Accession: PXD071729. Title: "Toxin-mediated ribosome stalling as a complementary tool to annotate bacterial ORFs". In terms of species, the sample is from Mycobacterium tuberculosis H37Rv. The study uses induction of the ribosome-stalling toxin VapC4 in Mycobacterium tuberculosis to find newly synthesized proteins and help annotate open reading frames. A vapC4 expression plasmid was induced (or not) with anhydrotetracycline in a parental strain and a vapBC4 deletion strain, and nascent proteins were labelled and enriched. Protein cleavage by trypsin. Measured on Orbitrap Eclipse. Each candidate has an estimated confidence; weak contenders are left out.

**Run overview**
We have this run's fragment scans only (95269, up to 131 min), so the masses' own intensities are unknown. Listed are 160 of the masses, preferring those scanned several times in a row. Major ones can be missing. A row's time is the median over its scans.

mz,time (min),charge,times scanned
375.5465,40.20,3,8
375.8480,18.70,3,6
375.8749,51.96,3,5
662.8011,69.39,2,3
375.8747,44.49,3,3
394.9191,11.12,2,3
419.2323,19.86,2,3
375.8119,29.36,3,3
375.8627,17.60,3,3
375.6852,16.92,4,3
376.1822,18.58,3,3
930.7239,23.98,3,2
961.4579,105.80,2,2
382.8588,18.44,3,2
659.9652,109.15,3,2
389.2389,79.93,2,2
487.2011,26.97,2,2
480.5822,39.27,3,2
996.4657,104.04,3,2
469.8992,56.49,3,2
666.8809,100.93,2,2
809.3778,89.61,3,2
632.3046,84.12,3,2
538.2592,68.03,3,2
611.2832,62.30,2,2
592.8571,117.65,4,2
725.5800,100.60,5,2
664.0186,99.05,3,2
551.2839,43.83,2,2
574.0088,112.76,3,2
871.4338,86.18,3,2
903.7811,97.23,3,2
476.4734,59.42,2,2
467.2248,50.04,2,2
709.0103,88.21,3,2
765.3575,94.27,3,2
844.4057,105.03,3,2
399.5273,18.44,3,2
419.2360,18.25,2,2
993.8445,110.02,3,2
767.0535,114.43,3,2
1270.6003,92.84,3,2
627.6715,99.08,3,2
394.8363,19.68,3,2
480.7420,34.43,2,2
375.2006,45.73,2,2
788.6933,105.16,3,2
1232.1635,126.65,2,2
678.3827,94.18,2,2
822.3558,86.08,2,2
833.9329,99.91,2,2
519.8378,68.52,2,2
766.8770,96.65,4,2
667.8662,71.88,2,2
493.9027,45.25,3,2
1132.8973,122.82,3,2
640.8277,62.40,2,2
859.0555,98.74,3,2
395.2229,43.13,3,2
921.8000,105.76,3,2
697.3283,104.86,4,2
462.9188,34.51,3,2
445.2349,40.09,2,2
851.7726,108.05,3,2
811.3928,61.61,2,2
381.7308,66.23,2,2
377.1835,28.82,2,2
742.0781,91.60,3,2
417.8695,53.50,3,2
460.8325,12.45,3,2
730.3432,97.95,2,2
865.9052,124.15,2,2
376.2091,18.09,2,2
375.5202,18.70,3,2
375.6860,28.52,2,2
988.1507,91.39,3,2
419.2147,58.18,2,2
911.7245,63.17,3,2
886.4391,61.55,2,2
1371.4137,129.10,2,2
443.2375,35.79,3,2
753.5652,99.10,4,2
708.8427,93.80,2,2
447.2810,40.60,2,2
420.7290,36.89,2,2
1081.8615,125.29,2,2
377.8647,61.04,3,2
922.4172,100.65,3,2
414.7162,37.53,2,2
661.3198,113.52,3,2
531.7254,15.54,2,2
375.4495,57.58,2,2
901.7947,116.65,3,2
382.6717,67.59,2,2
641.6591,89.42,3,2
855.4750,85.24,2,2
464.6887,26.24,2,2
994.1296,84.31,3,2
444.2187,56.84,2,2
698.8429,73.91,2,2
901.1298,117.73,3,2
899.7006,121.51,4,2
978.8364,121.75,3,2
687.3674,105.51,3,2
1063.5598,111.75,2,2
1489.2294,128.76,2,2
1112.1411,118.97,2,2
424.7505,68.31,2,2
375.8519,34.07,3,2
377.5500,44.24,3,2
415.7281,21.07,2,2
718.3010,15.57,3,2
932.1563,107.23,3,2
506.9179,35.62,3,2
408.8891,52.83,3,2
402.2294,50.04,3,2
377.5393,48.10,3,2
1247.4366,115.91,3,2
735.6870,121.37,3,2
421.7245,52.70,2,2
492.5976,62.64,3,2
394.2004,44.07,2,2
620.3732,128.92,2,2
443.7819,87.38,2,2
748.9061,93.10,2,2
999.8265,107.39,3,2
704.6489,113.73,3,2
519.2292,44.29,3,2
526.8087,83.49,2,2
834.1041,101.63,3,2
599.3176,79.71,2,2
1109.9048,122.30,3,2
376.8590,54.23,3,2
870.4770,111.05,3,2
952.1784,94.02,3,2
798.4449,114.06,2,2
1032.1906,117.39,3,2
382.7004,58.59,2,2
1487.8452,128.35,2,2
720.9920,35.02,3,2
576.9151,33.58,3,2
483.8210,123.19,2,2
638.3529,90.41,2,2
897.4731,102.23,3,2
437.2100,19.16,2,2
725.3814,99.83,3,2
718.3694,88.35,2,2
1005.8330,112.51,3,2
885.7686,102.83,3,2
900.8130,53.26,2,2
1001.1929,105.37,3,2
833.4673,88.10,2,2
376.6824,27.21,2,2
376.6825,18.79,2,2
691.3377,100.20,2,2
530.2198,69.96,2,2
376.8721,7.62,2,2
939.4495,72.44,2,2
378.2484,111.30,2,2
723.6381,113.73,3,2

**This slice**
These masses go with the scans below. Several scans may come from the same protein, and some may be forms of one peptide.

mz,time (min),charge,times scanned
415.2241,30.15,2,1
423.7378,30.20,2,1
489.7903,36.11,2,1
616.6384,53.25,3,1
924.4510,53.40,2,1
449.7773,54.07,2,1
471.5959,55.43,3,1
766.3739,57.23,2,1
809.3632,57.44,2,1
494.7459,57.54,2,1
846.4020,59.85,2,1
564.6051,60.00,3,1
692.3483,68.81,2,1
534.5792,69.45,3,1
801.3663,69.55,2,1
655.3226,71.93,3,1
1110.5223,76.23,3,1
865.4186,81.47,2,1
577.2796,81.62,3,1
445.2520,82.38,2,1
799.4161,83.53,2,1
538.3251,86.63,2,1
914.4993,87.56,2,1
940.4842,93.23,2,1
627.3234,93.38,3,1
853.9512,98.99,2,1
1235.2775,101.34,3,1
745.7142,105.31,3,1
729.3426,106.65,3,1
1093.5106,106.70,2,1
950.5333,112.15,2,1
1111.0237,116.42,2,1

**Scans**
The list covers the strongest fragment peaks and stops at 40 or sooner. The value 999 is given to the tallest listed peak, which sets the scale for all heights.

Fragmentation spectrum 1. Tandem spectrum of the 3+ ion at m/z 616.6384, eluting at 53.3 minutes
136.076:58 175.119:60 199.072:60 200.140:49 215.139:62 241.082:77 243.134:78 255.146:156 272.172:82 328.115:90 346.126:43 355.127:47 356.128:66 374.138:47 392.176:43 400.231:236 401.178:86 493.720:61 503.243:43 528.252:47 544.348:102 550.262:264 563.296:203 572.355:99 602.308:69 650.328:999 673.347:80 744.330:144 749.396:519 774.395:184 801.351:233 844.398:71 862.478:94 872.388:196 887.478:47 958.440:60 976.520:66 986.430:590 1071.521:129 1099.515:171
ID: RAENGSEGANLVSYGAPR (99%)
Protein: 4-hydroxyphenylalkanoate adenylyltransferase (fadD29, P95141)
Annotated peaks:
m/z 136.076: imm(Y)
m/z 175.119: y1
m/z 255.146: y2-NH3
m/z 272.172: y2
m/z 392.176: b8-H2O^2
m/z 400.231: y4
m/z 401.178: b8^2
m/z 493.720: b10^2
m/z 528.252: b5
m/z 550.262: b11^2
m/z 563.296: y5
m/z 650.328: y6
m/z 744.330: b7
m/z 749.396: y7
m/z 801.351: b8
m/z 844.398: a9
m/z 862.478: y8
m/z 872.388: b9
m/z 958.440: a10
m/z 976.520: y9
m/z 986.430: b10
m/z 1071.521: a11
m/z 1099.515: b11

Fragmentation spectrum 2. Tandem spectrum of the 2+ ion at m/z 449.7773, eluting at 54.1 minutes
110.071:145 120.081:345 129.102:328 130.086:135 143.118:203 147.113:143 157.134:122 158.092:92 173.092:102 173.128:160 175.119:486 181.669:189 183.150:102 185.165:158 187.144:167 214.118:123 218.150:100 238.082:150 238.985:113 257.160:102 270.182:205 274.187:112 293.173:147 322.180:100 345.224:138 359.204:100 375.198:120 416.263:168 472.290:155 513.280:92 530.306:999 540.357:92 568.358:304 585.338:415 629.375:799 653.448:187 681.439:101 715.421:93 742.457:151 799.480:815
ID: VGLVNAAVR (99%)
Protein: RNA polymerase sigma factor SigF (sigF, P9WGI3)
Annotated peaks:
m/z 129.102: a2
m/z 158.092: y1-NH3
m/z 175.119: y1
m/z 214.118: VN internal
m/z 257.160: y2-NH3
m/z 270.182: b3
m/z 274.187: y2
m/z 345.224: y3
m/z 416.263: y4
m/z 513.280: y5-NH3
m/z 530.306: y5
m/z 629.375: y6
m/z 742.457: y7
m/z 799.480: y8

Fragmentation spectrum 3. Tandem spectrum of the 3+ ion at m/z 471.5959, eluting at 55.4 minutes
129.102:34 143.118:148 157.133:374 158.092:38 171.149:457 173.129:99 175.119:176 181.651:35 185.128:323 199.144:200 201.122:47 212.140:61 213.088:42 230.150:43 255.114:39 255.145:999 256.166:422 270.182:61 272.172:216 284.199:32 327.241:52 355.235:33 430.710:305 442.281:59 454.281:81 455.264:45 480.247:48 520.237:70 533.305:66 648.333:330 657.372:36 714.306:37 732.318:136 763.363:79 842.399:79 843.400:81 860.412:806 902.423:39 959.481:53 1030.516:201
ID: VVAIAVPDDRTEK (99%)
Protein: 4-hydroxyphenylalkanoate adenylyltransferase (fadD29, P95141)
Annotated peaks:
m/z 129.102: y1-H2O
m/z 157.133: AI-CO internal
m/z 171.149: a2
m/z 185.128: AI internal
m/z 199.144: b2
m/z 213.088: PD internal
m/z 256.166: AIA internal
m/z 270.182: b3
m/z 284.199: VAI internal
m/z 355.235: VAIA internal
m/z 430.710: y7^2
m/z 480.247: y8^2
m/z 533.305: y4
m/z 648.333: y5
m/z 714.306: PDDRTE internal
m/z 763.363: y6
m/z 842.399: y7-H2O
m/z 843.400: y7-H2O iso1
m/z 860.412: y7
m/z 959.481: y8
m/z 1030.516: y9

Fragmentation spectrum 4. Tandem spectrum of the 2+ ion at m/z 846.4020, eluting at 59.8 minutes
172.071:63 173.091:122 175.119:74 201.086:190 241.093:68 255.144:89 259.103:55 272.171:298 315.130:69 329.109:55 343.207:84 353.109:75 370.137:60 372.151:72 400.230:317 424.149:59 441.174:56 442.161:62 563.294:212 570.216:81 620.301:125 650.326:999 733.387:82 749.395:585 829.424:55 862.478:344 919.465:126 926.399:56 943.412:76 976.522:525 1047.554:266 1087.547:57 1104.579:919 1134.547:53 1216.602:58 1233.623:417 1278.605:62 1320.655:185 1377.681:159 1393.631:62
Against scan 1, this peptide measures about 156.10 Da lighter. Shared peaks include scan 1's y1, y2, y4, y5, y6, y7, y8 and y9. Moved by the same mass: that scan's b5 to 372.151 (b4 here), b11 to 943.412 (b10 here).
ID: AENGSEGANLVSYGAPR (99%)
Protein: 4-hydroxyphenylalkanoate adenylyltransferase (fadD29, P95141)
Annotated peaks:
m/z 172.071: NG internal
m/z 173.091: a2
m/z 175.119: y1
m/z 201.086: b2
m/z 241.093: NGS-H2O internal
m/z 255.144: y2-NH3
m/z 259.103: NGS internal
m/z 272.171: y2
m/z 315.130: b3
m/z 343.207: y3
m/z 372.151: b4
m/z 400.230: y4
m/z 441.174: b5-H2O
m/z 442.161: b5-NH3
m/z 563.294: y5
m/z 570.216: b6-H2O
m/z 650.326: y6
m/z 749.395: y7
m/z 862.478: y8
m/z 943.412: b10
m/z 976.522: y9
m/z 1047.554: y10
m/z 1087.547: y11-NH3
m/z 1104.579: y11
m/z 1216.602: y12-NH3
m/z 1233.623: y12
m/z 1320.655: y13
m/z 1377.681: y14
Likely interfering peptide: SAAADGSSQWISSEAAR (2+, m/z 847.39): y6 620.301, y7 733.387, y8 919.465, y10 1134.547, y12 1278.605, y13 1393.631

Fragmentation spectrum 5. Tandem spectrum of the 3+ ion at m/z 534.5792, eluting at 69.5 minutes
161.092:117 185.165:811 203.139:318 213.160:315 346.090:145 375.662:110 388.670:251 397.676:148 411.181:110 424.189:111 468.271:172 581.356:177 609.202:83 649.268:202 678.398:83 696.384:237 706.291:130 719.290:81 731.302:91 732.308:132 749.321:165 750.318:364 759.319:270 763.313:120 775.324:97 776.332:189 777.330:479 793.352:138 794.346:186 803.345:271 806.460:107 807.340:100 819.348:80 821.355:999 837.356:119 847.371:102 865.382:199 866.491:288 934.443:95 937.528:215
ID: TSDDDMAGLDLGHVR (90%)
Protein: 4-hydroxyphenylalkanoate adenylyltransferase (fadD29, P95141)
Annotated peaks:
m/z 161.092: a2
m/z 468.271: y4
m/z 581.356: y5
m/z 696.384: y6
m/z 866.491: y8
m/z 937.528: y9

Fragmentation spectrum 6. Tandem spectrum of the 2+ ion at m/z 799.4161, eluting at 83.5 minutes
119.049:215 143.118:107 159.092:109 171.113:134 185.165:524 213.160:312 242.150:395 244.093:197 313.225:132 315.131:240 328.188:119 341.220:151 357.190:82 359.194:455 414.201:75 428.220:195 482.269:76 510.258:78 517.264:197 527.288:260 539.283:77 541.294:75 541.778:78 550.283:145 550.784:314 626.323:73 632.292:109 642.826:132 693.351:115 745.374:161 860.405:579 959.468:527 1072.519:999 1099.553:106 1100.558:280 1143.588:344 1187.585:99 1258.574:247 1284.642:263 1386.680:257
ID: no reliable match

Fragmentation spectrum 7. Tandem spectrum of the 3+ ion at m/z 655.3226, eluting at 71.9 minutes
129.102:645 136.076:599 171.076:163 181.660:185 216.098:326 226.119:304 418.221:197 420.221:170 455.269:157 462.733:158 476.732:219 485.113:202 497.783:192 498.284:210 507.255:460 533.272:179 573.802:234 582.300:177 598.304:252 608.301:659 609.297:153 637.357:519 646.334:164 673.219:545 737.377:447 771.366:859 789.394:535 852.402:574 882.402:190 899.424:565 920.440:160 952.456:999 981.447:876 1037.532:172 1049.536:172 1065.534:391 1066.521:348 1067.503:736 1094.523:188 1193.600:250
ID: FERPSTAYLQYTSGSTR (90%)
Protein: 4-hydroxyphenylalkanoate adenylyltransferase (fadD29, P95141)
Annotated peaks:
m/z 136.076: imm(Y)
m/z 420.221: y4
m/z 476.732: b8^2
m/z 507.255: y5
m/z 533.272: b9^2
m/z 608.301: y6
m/z 771.366: y7
m/z 789.394: b7
m/z 882.402: y8-NH3
m/z 899.424: y8
m/z 952.456: b8
m/z 1065.534: b9
m/z 1193.600: b10

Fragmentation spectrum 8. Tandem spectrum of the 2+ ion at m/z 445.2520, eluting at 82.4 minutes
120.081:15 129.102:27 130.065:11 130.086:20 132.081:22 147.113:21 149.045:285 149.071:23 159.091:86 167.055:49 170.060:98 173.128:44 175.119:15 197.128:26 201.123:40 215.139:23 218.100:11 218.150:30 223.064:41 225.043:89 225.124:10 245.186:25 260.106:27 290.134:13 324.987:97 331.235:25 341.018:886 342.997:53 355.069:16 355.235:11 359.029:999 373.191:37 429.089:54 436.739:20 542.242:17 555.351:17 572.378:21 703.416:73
ID: WMQLLAK (90%)
Protein: 4-hydroxyphenylalkanoate adenylyltransferase (fadD29, P95141) (or a close relative)
Annotated peaks:
m/z 129.102: y1-H2O
m/z 130.086: y1-NH3
m/z 147.113: y1
m/z 159.091: imm(W)
m/z 201.123: y2-NH3
m/z 218.150: y2
m/z 290.134: a2
m/z 331.235: y3
m/z 436.739: prec-NH3^2
m/z 542.242: b4-NH3
m/z 555.351: y5-NH3
m/z 572.378: y5
m/z 703.416: y6

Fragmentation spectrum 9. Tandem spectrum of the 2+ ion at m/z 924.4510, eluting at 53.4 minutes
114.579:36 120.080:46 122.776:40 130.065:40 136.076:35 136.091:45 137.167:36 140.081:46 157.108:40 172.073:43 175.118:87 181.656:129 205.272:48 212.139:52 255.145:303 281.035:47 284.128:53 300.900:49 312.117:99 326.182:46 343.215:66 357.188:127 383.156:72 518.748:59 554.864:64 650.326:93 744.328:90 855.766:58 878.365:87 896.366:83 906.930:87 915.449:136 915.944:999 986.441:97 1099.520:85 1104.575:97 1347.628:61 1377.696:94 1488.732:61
Same neutral mass as scan 1, in a different charge state and at about the same time. The peaks in common include scan 1's b7, b10, b11, y1 and y6.
ID: RAENGSEGANLVSYGAPR (90%)
Protein: 4-hydroxyphenylalkanoate adenylyltransferase (fadD29, P95141)
Annotated peaks:
m/z 136.076: imm(Y)
m/z 157.108: y1-H2O
m/z 172.073: NG internal
m/z 175.118: y1
m/z 255.145: y2-NH3
m/z 326.182: y3-NH3
m/z 343.215: y3
m/z 357.188: b3
m/z 650.326: y6
m/z 744.328: b7
m/z 915.449: prec-H2O^2
m/z 915.944: prec-NH3^2
m/z 986.441: b10
m/z 1099.520: b11
m/z 1104.575: y11
m/z 1377.696: y14

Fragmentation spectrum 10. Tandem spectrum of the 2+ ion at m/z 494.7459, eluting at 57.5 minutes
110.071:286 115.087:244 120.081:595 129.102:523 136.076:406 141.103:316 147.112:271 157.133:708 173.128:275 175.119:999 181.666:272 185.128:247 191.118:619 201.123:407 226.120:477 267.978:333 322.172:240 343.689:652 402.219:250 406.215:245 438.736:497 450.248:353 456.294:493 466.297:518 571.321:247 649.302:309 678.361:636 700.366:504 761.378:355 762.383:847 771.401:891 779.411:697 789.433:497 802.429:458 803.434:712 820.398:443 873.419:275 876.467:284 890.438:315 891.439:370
ID: PAGSPEFQR (99%)
Protein: RNA polymerase sigma factor SigF (sigF, P9WGI3)
Annotated peaks:
m/z 120.081: imm(F)
m/z 141.103: a2
m/z 175.119: y1
m/z 226.120: b3
m/z 450.248: y3
m/z 820.398: y7
m/z 873.419: y8-H2O
m/z 891.439: y8

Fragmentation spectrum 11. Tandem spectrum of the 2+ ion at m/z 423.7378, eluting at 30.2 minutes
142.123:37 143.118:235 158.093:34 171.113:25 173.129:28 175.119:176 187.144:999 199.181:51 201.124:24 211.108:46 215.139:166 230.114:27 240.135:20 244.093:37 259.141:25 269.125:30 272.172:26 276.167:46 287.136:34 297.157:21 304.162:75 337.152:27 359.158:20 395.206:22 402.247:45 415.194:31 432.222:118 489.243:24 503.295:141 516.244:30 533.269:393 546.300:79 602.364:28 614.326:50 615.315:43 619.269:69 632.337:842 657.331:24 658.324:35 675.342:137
ID: TIVTGAER (99%)
Protein: 4-hydroxyphenylalkanoate adenylyltransferase (fadD29, P95141)
Annotated peaks:
m/z 158.093: y1-NH3
m/z 173.129: VT-CO internal
m/z 175.119: y1
m/z 187.144: a2
m/z 201.124: VT internal
m/z 215.139: b2
m/z 230.114: TGA internal
m/z 287.136: y2-NH3
m/z 304.162: y2
m/z 359.158: TGAE internal
m/z 415.194: y4-NH3
m/z 432.222: y4
m/z 516.244: y5-NH3
m/z 533.269: y5
m/z 614.326: y6-H2O
m/z 615.315: y6-NH3
m/z 632.337: y6

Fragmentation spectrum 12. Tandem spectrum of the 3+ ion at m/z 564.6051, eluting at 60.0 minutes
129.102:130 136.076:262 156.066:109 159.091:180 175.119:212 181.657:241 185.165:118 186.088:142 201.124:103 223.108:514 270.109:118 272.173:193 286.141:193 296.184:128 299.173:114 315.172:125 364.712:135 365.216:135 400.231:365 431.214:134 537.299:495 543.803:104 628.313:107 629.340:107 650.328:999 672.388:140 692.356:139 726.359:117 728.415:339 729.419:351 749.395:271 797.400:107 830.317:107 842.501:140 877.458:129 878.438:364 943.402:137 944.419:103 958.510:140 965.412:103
Same neutral mass as scan 4, at another charge and at about the same time. The peaks in common include scan 4's b10, y1, y2, y4, y6 and y7.
ID: AENGSEGANLVSYGAPR (90%)
Protein: 4-hydroxyphenylalkanoate adenylyltransferase (fadD29, P95141)
Annotated peaks:
m/z 136.076: imm(Y)
m/z 175.119: y1
m/z 272.173: y2
m/z 299.173: ANL internal
m/z 400.231: y4
m/z 650.328: y6
m/z 749.395: y7
m/z 830.317: b9
m/z 943.402: b10
m/z 958.510: y9-H2O

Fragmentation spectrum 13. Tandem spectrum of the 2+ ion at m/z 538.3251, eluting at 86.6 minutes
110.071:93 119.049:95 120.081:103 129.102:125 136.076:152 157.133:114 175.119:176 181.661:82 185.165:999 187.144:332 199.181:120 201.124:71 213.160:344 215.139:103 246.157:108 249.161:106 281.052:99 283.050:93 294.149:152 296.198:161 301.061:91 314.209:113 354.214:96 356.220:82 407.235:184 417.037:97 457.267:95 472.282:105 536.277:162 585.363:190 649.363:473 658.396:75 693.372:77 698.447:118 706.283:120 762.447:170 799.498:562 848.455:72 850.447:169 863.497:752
ID: LVTIIELM(+15.99)K (99%)
Protein: 4-hydroxyphenylalkanoate adenylyltransferase (fadD29, P95141)
Annotated peaks:
m/z 129.102: y1-H2O
m/z 185.165: a2
m/z 187.144: TI-CO internal
m/z 201.124: VT internal
m/z 213.160: b2
m/z 215.139: TI internal
m/z 294.149: y2
m/z 296.198: b3-H2O
m/z 314.209: b3
m/z 356.220: IIE internal
m/z 407.235: y3
m/z 457.267: TIIE internal
m/z 472.282: y4-CH4SO
m/z 536.277: y4
m/z 585.363: y5-CH4SO
m/z 649.363: y5
m/z 698.447: y6-CH4SO
m/z 762.447: y6
m/z 799.498: y7-CH4SO
m/z 863.497: y7

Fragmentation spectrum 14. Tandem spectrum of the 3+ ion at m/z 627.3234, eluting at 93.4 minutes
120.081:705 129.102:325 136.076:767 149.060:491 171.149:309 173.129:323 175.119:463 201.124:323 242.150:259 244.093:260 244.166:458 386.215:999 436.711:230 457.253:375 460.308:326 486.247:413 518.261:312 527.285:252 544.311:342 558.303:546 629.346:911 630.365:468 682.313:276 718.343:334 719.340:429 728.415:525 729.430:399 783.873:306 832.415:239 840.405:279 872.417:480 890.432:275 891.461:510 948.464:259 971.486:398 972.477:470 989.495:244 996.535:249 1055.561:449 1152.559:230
ID: PSYGLAEATVYVATAGPGR (99%)
Protein: 4-hydroxyphenylalkanoate adenylyltransferase (fadD29, P95141)
Annotated peaks:
m/z 136.076: imm(Y)
m/z 173.129: TV-CO internal
m/z 175.119: y1
m/z 201.124: TV internal
m/z 242.150: GLA internal
m/z 386.215: y4
m/z 457.253: y5
m/z 518.261: b5
m/z 558.303: y6
m/z 629.346: y7
m/z 718.343: b7
m/z 728.415: y8
m/z 872.417: b9-H2O
m/z 890.432: b9
m/z 891.461: y9
m/z 971.486: b10-H2O
m/z 989.495: b10
m/z 1152.559: b11

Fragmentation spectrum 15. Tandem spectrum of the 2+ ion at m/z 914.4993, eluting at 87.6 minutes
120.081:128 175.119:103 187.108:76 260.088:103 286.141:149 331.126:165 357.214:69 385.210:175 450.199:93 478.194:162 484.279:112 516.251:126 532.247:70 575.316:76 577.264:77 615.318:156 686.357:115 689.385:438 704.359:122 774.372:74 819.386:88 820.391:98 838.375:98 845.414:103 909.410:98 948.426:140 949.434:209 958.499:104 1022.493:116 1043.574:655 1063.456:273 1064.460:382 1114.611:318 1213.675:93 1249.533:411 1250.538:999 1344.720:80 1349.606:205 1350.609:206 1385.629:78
ID: VADVVMVAPGSIPVTTSGK (90%)
Protein: 4-hydroxyphenylalkanoate adenylyltransferase (fadD29, P95141)
Annotated peaks:
m/z 187.108: y2-NH3
m/z 286.141: b3
m/z 357.214: a4
m/z 385.210: b4
m/z 484.279: b5
m/z 615.318: b6
m/z 689.385: y7
m/z 1043.574: y11
m/z 1114.611: y12
m/z 1213.675: y13
m/z 1344.720: y14
Likely interfering peptide: ASGDFVWDEDESEALR (2+, m/z 913.40): y1 175.119, b4 331.126, b5 478.194, y5 575.316, b6 577.264, y6 704.359, y7 819.386, y8 948.426, y9 1063.456, y10 1249.533

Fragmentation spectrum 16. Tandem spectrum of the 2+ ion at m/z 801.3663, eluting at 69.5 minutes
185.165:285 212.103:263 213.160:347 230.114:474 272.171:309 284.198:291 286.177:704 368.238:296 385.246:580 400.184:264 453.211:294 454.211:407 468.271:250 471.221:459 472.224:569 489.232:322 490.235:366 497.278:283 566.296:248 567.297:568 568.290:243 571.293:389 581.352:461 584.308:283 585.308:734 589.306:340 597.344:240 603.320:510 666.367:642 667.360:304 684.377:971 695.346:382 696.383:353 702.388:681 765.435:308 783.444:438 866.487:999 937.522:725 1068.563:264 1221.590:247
The same neutral mass as scan 5, in a different charge state and at about the same time. Shared peaks include that scan's y4, y5, y6, y8 and y9.
ID: TSDDDMAGLDLGHVR (90%)
Protein: 4-hydroxyphenylalkanoate adenylyltransferase (fadD29, P95141)
Annotated peaks:
m/z 468.271: y4
m/z 581.352: y5
m/z 696.383: y6
m/z 866.487: y8
m/z 937.522: y9
m/z 1068.563: y10

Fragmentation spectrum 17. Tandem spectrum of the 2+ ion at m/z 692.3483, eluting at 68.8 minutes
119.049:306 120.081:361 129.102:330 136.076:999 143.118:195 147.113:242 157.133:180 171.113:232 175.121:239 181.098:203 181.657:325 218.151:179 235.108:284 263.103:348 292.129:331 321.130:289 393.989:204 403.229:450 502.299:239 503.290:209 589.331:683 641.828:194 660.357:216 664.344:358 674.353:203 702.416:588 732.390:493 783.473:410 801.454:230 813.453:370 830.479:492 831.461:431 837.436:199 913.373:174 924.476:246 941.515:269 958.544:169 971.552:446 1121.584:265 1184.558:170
ID: FDYQQLSVGQAK (99%)
Protein: 4-hydroxyphenylalkanoate adenylyltransferase (fadD29, P95141)
Annotated peaks:
m/z 120.081: imm(F)
m/z 129.102: y1-H2O
m/z 136.076: imm(Y)
m/z 147.113: y1
m/z 218.151: y2
m/z 235.108: a2
m/z 263.103: b2
m/z 292.129: YQ internal
m/z 403.229: y4
m/z 502.299: y5
m/z 589.331: y6
m/z 702.416: y7
m/z 813.453: y8-NH3
m/z 830.479: y8
m/z 941.515: y9-NH3

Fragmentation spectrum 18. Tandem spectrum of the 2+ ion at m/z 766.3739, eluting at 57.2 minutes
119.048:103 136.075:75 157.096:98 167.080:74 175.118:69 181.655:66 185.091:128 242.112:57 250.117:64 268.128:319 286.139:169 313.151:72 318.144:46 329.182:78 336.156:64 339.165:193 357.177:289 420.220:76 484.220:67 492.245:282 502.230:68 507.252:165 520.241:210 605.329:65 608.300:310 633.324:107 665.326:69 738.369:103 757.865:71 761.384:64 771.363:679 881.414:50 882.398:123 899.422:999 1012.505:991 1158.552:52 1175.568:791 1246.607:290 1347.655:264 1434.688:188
Relative to scan 7, the neutral mass is about 432.21 Da lighter. Shared peaks include scan 7's y4, y5, y6, y7 and y8. Shifted by that mass: scan 7's b7 to 357.177 (b4 here), b8 to 520.241 (b5 here), b9 to 633.324 (b6 here), b10 to 761.384 (b7 here).
ID: PSTAYLQYTSGSTR (99%)
Protein: 4-hydroxyphenylalkanoate adenylyltransferase (fadD29, P95141) (or a close relative)
Annotated peaks:
m/z 136.075: imm(Y)
m/z 157.096: a2
m/z 167.080: b2-H2O
m/z 175.118: y1
m/z 185.091: b2
m/z 268.128: b3-H2O
m/z 286.139: b3
m/z 318.144: TAY-H2O internal
m/z 329.182: a4
m/z 336.156: TAY internal
m/z 339.165: b4-H2O
m/z 357.177: b4
m/z 420.220: y4
m/z 492.245: a5
m/z 502.230: b5-H2O
m/z 507.252: y5
m/z 520.241: b5
m/z 605.329: a6
m/z 608.300: y6
m/z 633.324: b6
m/z 665.326: y12-H2O^2
m/z 757.865: prec-NH3^2
m/z 761.384: b7
m/z 771.363: y7
m/z 881.414: y8-H2O
m/z 882.398: y8-NH3
m/z 899.422: y8
m/z 1012.505: y9
m/z 1158.552: y10-NH3
m/z 1175.568: y10
m/z 1246.607: y11
m/z 1347.655: y12
m/z 1434.688: y13

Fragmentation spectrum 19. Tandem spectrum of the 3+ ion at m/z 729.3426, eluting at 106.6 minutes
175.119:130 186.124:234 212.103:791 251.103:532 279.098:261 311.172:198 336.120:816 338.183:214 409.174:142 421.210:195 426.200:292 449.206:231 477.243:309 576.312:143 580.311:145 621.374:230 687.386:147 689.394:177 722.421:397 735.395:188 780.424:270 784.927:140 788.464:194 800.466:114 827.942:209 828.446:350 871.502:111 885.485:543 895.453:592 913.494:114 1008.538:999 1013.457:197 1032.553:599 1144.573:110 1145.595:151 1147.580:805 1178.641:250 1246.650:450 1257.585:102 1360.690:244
ID: NVITNC(+57.02)VQLMSDYIGDSEK (60%)
Protein: 4-hydroxyphenylalkanoate adenylyltransferase (fadD29, P95141), if the peptide is right
Annotated peaks:
m/z 186.124: a2
m/z 1013.457: y9
m/z 1257.585: y11
Likely interfering peptide: DYGIIDTVLEYR (2+, m/z 728.87): y1 175.119, b2 279.098, b3 336.120, y2 338.183, b4 449.206, y4 580.311, y6 780.424, y7 895.453, y8 1008.538, y10 1178.641

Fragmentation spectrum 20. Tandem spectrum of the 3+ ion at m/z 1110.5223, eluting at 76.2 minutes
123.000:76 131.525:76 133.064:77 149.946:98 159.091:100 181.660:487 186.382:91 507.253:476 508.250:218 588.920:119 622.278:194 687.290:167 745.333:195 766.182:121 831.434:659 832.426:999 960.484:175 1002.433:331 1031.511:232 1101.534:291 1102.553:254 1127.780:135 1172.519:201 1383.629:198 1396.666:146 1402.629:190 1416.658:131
ID: TNSSFHAAGEVATQPAWGTGEQAAQPLN(+0.98)GSTSR (90%)
Protein: 4-hydroxyphenylalkanoate adenylyltransferase (fadD29, P95141)
Annotated peaks:
m/z 159.091: imm(W)
m/z 507.253: y5
m/z 622.278: y6
m/z 745.333: b7
m/z 832.426: y8
m/z 960.484: y9
m/z 1002.433: b10
m/z 1031.511: y10
m/z 1102.553: y11
m/z 1172.519: b12
m/z 1383.629: b14-H2O
m/z 1416.658: y14

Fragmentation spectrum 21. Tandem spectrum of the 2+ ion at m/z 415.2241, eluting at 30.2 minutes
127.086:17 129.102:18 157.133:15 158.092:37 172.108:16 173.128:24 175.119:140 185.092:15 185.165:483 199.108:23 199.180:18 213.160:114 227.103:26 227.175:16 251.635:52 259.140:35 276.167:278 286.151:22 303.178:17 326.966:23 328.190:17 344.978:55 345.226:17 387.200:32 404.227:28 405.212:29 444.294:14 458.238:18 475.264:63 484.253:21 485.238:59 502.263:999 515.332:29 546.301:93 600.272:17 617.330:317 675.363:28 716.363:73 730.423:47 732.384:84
ID: IVDPETR (99%)
Protein: 4-hydroxyphenylalkanoate adenylyltransferase (fadD29, P95141)
Annotated peaks:
m/z 158.092: y1-NH3
m/z 175.119: y1
m/z 185.165: a2
m/z 199.108: PE-CO internal
m/z 213.160: b2
m/z 227.103: PE internal
m/z 251.635: y4^2
m/z 259.140: y2-NH3
m/z 276.167: y2
m/z 328.190: b3
m/z 387.200: y3-H2O
m/z 405.212: y3
m/z 484.253: y4-H2O
m/z 485.238: y4-NH3
m/z 502.263: y4
m/z 600.272: y5-NH3
m/z 716.363: y6

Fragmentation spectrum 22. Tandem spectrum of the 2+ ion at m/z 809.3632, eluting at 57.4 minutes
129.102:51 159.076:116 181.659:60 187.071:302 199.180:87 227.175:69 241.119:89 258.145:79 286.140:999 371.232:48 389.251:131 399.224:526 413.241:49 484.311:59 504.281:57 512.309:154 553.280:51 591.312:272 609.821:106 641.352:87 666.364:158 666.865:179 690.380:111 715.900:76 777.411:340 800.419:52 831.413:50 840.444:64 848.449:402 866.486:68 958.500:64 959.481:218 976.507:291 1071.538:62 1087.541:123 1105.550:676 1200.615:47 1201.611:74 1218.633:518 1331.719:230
ID: TSDDDM(+15.99)AGLDLGHVR (60%)
Protein: 4-hydroxyphenylalkanoate adenylyltransferase (fadD29, P95141), if the peptide is right
Annotated peaks:
m/z 866.486: y8
Likely interfering peptide: DAVLLEQASVSDNKK (2+, m/z 808.93): b2 187.071, b3 286.140, y3 389.251, b4 399.224, y4 504.281, b5 512.309, y5 591.312, b6 641.352, y6 690.380, y7 777.411, b8 840.444, y8 848.449, y9 976.507, y10 1105.550, y11 1218.633, y12 1331.719

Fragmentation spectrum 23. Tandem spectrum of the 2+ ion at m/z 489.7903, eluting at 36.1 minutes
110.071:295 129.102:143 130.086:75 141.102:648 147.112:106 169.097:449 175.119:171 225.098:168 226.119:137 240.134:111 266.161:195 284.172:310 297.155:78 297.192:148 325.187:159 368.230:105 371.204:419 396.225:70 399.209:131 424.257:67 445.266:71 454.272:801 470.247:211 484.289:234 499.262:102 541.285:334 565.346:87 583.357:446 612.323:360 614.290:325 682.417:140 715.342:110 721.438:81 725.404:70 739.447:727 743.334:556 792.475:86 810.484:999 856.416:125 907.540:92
ID: APAGVVLSHK (99%)
Protein: 4-hydroxyphenylalkanoate adenylyltransferase (fadD29, P95141)
Annotated peaks:
m/z 110.071: imm(H)
m/z 129.102: y1-H2O
m/z 130.086: y1-NH3
m/z 141.102: a2
m/z 147.112: y1
m/z 169.097: b2
m/z 225.098: SH internal
m/z 226.119: PAG internal
m/z 240.134: b3
m/z 266.161: y2-H2O
m/z 284.172: y2
m/z 297.155: b4
m/z 325.187: PAGV internal
m/z 368.230: a5
m/z 371.204: y3
m/z 396.225: b5
m/z 424.257: PAGVV internal
m/z 445.266: y9-H2O^2
m/z 454.272: y9^2
m/z 484.289: y4
m/z 565.346: y5-H2O
m/z 583.357: y5
m/z 721.438: y7-H2O
m/z 739.447: y7
m/z 792.475: y8-H2O
m/z 810.484: y8
m/z 907.540: y9
Likely interfering peptide: RVDQDELAAASHR (3+, m/z 489.91): y1 175.119, y3 399.209, y4 470.247, b4 499.262, y5 541.285, y6 612.323, b5 614.290, y7 725.404, b6 743.334, b7 856.416

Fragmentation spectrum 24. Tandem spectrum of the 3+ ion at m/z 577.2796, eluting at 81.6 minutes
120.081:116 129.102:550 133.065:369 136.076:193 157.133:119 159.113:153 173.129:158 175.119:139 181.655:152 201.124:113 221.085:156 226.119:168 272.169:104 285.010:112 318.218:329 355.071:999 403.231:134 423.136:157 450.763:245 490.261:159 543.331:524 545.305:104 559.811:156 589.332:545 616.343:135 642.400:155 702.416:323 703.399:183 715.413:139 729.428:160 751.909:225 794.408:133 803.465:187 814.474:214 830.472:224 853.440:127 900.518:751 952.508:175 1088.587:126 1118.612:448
Relative to scan 17, this peptide measures about 346.13 Da heavier. Recurring here: scan 17's y4, y6, y7 and y8.
ID: SVC(+57.02)FDYQQLSVGQAK (90%)
Protein: 4-hydroxyphenylalkanoate adenylyltransferase (fadD29, P95141)
Annotated peaks:
m/z 120.081: imm(F)
m/z 129.102: y1-H2O
m/z 136.076: imm(Y)
m/z 159.113: a2
m/z 201.124: y2-NH3
m/z 403.231: y4
m/z 589.332: y6
m/z 702.416: y7
m/z 830.472: y8

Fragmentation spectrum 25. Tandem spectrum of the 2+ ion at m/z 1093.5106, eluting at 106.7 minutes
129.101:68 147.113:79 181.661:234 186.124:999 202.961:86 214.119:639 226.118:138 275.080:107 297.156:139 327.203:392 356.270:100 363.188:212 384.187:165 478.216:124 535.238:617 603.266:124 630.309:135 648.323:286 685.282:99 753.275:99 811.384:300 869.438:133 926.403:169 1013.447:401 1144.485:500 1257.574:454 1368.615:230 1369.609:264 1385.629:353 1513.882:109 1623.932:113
ID: NVITNC(+57.02)VQLMSDYIGDSEK (99%)
Protein: 4-hydroxyphenylalkanoate adenylyltransferase (fadD29, P95141)
Annotated peaks:
m/z 129.101: y1-H2O
m/z 147.113: y1
m/z 186.124: a2
m/z 214.119: b2
m/z 275.080: NC(+57.02) internal
m/z 327.203: b3
m/z 363.188: y3
m/z 478.216: y4
m/z 535.238: y5
m/z 630.309: y6-H2O
m/z 648.323: y6
m/z 811.384: y7
m/z 1013.447: y9
m/z 1144.485: y10
m/z 1257.574: y11
m/z 1385.629: y12

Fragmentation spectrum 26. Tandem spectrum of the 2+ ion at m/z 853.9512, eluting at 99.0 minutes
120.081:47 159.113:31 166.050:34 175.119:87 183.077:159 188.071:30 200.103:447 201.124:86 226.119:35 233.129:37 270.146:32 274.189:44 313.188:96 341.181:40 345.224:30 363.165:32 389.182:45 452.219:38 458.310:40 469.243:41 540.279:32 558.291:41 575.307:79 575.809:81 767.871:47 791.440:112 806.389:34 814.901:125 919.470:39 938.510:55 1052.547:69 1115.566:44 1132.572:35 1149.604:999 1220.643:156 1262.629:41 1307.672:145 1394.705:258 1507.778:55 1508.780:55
ID: AQISSAPNFGFELAVR (99%)
Protein: 4-hydroxyphenylalkanoate adenylyltransferase (fadD29, P95141)
Annotated peaks:
m/z 120.081: imm(F)
m/z 175.119: y1
m/z 183.077: b2-NH3
m/z 200.103: b2
m/z 201.124: IS internal
m/z 274.189: y2
m/z 313.188: b3
m/z 345.224: y3
m/z 458.310: y4
m/z 469.243: b5-H2O
m/z 540.279: b6-H2O
m/z 558.291: b6
m/z 575.307: y10^2
m/z 575.809: y10^2 iso1
m/z 791.440: y7
m/z 938.510: y8
m/z 1052.547: y9
m/z 1132.572: y10-NH3
m/z 1149.604: y10
m/z 1220.643: y11
m/z 1307.672: y12
m/z 1394.705: y13
m/z 1507.778: y14
m/z 1508.780: y14 iso1

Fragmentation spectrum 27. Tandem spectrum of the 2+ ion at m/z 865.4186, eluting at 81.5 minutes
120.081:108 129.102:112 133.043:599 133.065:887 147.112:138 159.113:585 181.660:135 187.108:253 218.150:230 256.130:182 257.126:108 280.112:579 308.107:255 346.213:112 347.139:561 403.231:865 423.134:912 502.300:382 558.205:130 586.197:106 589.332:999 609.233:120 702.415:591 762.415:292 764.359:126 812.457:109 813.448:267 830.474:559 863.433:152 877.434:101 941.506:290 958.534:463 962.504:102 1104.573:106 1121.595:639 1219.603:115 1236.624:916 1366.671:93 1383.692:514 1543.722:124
The same neutral mass as scan 24, in a different charge state and at about the same time. Recurring here: that scan's y4, y6, y7 and y8.
ID: SVC(+57.02)FDYQQLSVGQAK (99%)
Protein: 4-hydroxyphenylalkanoate adenylyltransferase (fadD29, P95141)
Annotated peaks:
m/z 120.081: imm(F)
m/z 129.102: y1-H2O
m/z 133.043: imm(C(cam))
m/z 147.112: y1
m/z 159.113: a2
m/z 187.108: b2
m/z 218.150: y2
m/z 257.126: QQ internal
m/z 280.112: C(+57.02)F-CO internal
m/z 308.107: C(+57.02)F internal
m/z 346.213: y3
m/z 347.139: b3
m/z 403.231: y4
m/z 423.134: C(+57.02)FD internal
m/z 502.300: y5
m/z 586.197: C(+57.02)FDY internal
m/z 589.332: y6
m/z 609.233: b5
m/z 702.415: y7
m/z 812.457: y8-H2O
m/z 813.448: y8-NH3
m/z 830.474: y8
m/z 941.506: y9-NH3
m/z 958.534: y9
m/z 1104.573: y10-NH3
m/z 1121.595: y10
m/z 1219.603: y11-NH3
m/z 1236.624: y11
m/z 1366.671: y12-NH3
m/z 1383.692: y12
m/z 1543.722: y13

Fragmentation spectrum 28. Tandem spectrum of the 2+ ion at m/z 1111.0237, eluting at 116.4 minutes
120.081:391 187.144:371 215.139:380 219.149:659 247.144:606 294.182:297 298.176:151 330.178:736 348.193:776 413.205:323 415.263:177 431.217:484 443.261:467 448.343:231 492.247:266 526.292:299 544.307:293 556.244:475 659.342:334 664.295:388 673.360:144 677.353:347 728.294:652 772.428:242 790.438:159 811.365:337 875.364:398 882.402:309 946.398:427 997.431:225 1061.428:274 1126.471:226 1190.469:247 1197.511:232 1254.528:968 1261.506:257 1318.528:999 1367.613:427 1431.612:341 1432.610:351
ID: FVTLTDILGAEDAFGDM(+15.99)DFK (99%)
Protein: Polyribonucleotide nucleotidyltransferase (pnp, P9WI57)
Annotated peaks:
m/z 120.081: imm(F)
m/z 187.144: TL-CO internal
m/z 215.139: TL internal
m/z 219.149: a2
m/z 247.144: b2
m/z 294.182: y2
m/z 330.178: b3-H2O
m/z 348.193: b3
m/z 431.217: TLTD internal
m/z 443.261: b4-H2O
m/z 492.247: y4-CH4SO
m/z 556.244: y4
m/z 659.342: b6-H2O
m/z 664.295: y6-CH4SO
m/z 677.353: b6
m/z 728.294: y6
m/z 772.428: b7-H2O
m/z 790.438: b7
m/z 811.365: y7-CH4SO
m/z 875.364: y7
m/z 882.402: y8-CH4SO
m/z 946.398: y8
m/z 997.431: y9-CH4SO
m/z 1061.428: y9
m/z 1126.471: y10-CH4SO
m/z 1190.469: y10
m/z 1197.511: y11-CH4SO
m/z 1254.528: y12-CH4SO
m/z 1261.506: y11
m/z 1318.528: y12
m/z 1367.613: y13-CH4SO
m/z 1431.612: y13
m/z 1432.610: y13 iso1

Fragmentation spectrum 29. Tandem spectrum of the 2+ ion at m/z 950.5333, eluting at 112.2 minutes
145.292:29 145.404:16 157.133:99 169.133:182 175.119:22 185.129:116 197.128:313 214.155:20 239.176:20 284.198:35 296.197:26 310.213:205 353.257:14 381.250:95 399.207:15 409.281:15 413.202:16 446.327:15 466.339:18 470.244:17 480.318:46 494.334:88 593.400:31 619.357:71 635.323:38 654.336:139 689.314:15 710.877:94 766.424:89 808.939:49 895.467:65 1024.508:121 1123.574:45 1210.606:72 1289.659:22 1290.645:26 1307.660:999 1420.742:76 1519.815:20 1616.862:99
ID: ALVPVLPSVEEFPYAIR (99%)
Protein: Polyribonucleotide nucleotidyltransferase (pnp, P9WI57)
Annotated peaks:
m/z 157.133: a2
m/z 169.133: VP-CO internal
m/z 175.119: y1
m/z 185.129: b2
m/z 197.128: VP internal
m/z 284.198: b3
m/z 296.197: VPV internal
m/z 310.213: LVP internal
m/z 353.257: a4
m/z 381.250: b4
m/z 409.281: LVPV internal
m/z 413.202: PSVE internal
m/z 480.318: b5
m/z 593.400: b6
m/z 619.357: y5
m/z 654.336: y11^2
m/z 689.314: PSVEEF internal
m/z 710.877: y12^2
m/z 766.424: y6
m/z 808.939: y14^2
m/z 895.467: y7
m/z 1024.508: y8
m/z 1123.574: y9
m/z 1210.606: y10
m/z 1289.659: y11-H2O
m/z 1290.645: y11-NH3
m/z 1307.660: y11
m/z 1420.742: y12
m/z 1519.815: y13
m/z 1616.862: y14

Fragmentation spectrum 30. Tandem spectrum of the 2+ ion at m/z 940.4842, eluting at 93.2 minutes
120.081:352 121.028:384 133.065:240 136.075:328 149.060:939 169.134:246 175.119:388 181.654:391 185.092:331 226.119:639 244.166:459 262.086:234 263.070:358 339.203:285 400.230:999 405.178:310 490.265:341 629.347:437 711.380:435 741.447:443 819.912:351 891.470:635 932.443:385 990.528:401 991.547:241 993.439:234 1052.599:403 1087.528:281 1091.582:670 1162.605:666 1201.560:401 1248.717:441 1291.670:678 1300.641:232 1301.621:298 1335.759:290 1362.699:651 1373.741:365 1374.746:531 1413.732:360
The same neutral mass as scan 14, in a different charge state and at about the same time. The peaks in common include that scan's y1, y7 and y9.
ID: PSYGLAEATVYVATAGPGR (99%)
Protein: 4-hydroxyphenylalkanoate adenylyltransferase (fadD29, P95141)
Annotated peaks:
m/z 136.075: imm(Y)
m/z 175.119: y1
m/z 185.092: b2
m/z 226.119: AGP internal
m/z 405.178: b4
m/z 629.347: y7
m/z 711.380: y8-NH3
m/z 891.470: y9
m/z 990.528: y10
m/z 1091.582: y11
m/z 1162.605: y12
m/z 1291.670: y13
m/z 1362.699: y14

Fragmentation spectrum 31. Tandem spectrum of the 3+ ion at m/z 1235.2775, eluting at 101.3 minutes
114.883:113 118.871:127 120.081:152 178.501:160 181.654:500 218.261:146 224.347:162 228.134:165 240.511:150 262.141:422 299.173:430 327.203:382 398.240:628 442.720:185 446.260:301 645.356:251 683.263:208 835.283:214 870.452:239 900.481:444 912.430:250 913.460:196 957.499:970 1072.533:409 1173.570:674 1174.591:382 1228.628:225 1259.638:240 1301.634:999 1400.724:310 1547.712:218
ID: VINAITEETGAQISIEDDGTVFVGATDGPSAQAAIDK (90%)
Protein: Polyribonucleotide nucleotidyltransferase (pnp, P9WI57)
Annotated peaks:
m/z 120.081: imm(F)
m/z 228.134: IN internal
m/z 262.141: y2
m/z 299.173: INA internal
m/z 327.203: b3
m/z 398.240: b4
m/z 446.260: y4
m/z 645.356: y6
m/z 870.452: b8
m/z 900.481: y9
m/z 957.499: y10
m/z 1072.533: y11
m/z 1173.570: y12
m/z 1301.634: y14
m/z 1400.724: y15

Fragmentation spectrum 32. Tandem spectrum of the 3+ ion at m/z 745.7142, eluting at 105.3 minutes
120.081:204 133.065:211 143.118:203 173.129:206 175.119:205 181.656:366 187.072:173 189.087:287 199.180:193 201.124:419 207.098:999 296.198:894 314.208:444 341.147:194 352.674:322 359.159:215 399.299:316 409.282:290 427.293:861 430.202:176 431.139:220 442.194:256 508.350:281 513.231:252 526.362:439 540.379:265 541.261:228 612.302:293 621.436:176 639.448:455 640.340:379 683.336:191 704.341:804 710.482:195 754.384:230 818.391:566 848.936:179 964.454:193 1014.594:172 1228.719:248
ID: ISLILVADEDSTAAATDAATVTS (90%)
Protein: Polyribonucleotide nucleotidyltransferase (pnp, P9WI57)
Annotated peaks:
m/z 173.129: a2
m/z 187.072: AD internal
m/z 189.087: y2-H2O
m/z 201.124: b2
m/z 207.098: y2
m/z 296.198: b3-H2O
m/z 314.208: b3
m/z 359.159: AATD internal
m/z 399.299: a4
m/z 409.282: b4-H2O
m/z 427.293: b4
m/z 431.139: ADED internal
m/z 540.379: b5
m/z 621.436: b6-H2O
m/z 639.448: b6
m/z 710.482: b7
m/z 818.391: y9-H2O

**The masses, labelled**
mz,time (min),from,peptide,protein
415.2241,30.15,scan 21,IVDPETR,fadD29
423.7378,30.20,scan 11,TIVTGAER,fadD29
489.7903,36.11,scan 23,APAGVVLSHK,fadD29
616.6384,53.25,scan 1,RAENGSEGANLVSYGAPR,fadD29
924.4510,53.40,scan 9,RAENGSEGANLVSYGAPR,fadD29
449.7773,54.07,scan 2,VGLVNAAVR,sigF
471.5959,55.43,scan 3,VVAIAVPDDRTEK,fadD29
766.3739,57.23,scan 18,PSTAYLQYTSGSTR,fadD29 (or a close relative)
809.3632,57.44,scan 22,TSDDDM(+15.99)AGLDLGHVR (uncertain),"fadD29, if the peptide is right"
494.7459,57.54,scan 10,PAGSPEFQR,sigF
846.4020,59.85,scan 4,AENGSEGANLVSYGAPR,fadD29
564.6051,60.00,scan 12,AENGSEGANLVSYGAPR,fadD29
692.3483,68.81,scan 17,FDYQQLSVGQAK,fadD29
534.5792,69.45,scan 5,TSDDDMAGLDLGHVR,fadD29
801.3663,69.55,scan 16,TSDDDMAGLDLGHVR,fadD29
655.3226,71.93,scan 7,FERPSTAYLQYTSGSTR,fadD29
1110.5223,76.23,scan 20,TNSSFHAAGEVATQPAWGTGEQAAQPLN(+0.98)GSTSR,fadD29
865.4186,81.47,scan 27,SVC(+57.02)FDYQQLSVGQAK,fadD29
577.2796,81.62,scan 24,SVC(+57.02)FDYQQLSVGQAK,fadD29
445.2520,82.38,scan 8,WMQLLAK,fadD29 (or a close relative)
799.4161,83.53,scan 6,unlabelled,-
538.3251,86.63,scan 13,LVTIIELM(+15.99)K,fadD29
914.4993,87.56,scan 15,VADVVMVAPGSIPVTTSGK,fadD29
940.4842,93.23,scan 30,PSYGLAEATVYVATAGPGR,fadD29
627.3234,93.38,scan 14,PSYGLAEATVYVATAGPGR,fadD29
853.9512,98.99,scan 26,AQISSAPNFGFELAVR,fadD29
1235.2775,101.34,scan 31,VINAITEETGAQISIEDDGTVFVGATDGPSAQAAIDK,pnp
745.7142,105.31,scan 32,ISLILVADEDSTAAATDAATVTS,pnp
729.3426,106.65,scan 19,NVITNC(+57.02)VQLMSDYIGDSEK (uncertain),"fadD29, if the peptide is right"
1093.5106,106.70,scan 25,NVITNC(+57.02)VQLMSDYIGDSEK,fadD29
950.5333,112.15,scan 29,ALVPVLPSVEEFPYAIR,pnp
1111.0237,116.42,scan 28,FVTLTDILGAEDAFGDM(+15.99)DFK,pnp

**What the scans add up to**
- Scans 1, 3, 4, 5, 7, 8, 9, 11, 12, 13, 14, 15, 16, 17, 18, 20, 21, 23, 24, 25, 26, 27 and 30: 18 peptides of 4-hydroxyphenylalkanoate adenylyltransferase (fadD29, P95141). These scans cover residues 3-35, 200-245, 291-297, 300-315, 317-339, 364-382, 386-418, 424-430, 527-548 and 579-597 of its 619 residues. 2 of the peptides could also come from a close relative. Scans 19 and 22 may belong here too.
- Scans 2 and 10: 2 peptides of RNA polymerase sigma factor SigF (sigF, P9WGI3). These scans cover residues 30-38 and 74-82 of its 261 residues.
- Scans 28, 29, 31 and 32: 4 peptides of Polyribonucleotide nucleotidyltransferase (pnp, P9WI57). These scans cover residues 441-457, 518-537, 617-653 and 730-752 of its 752 residues.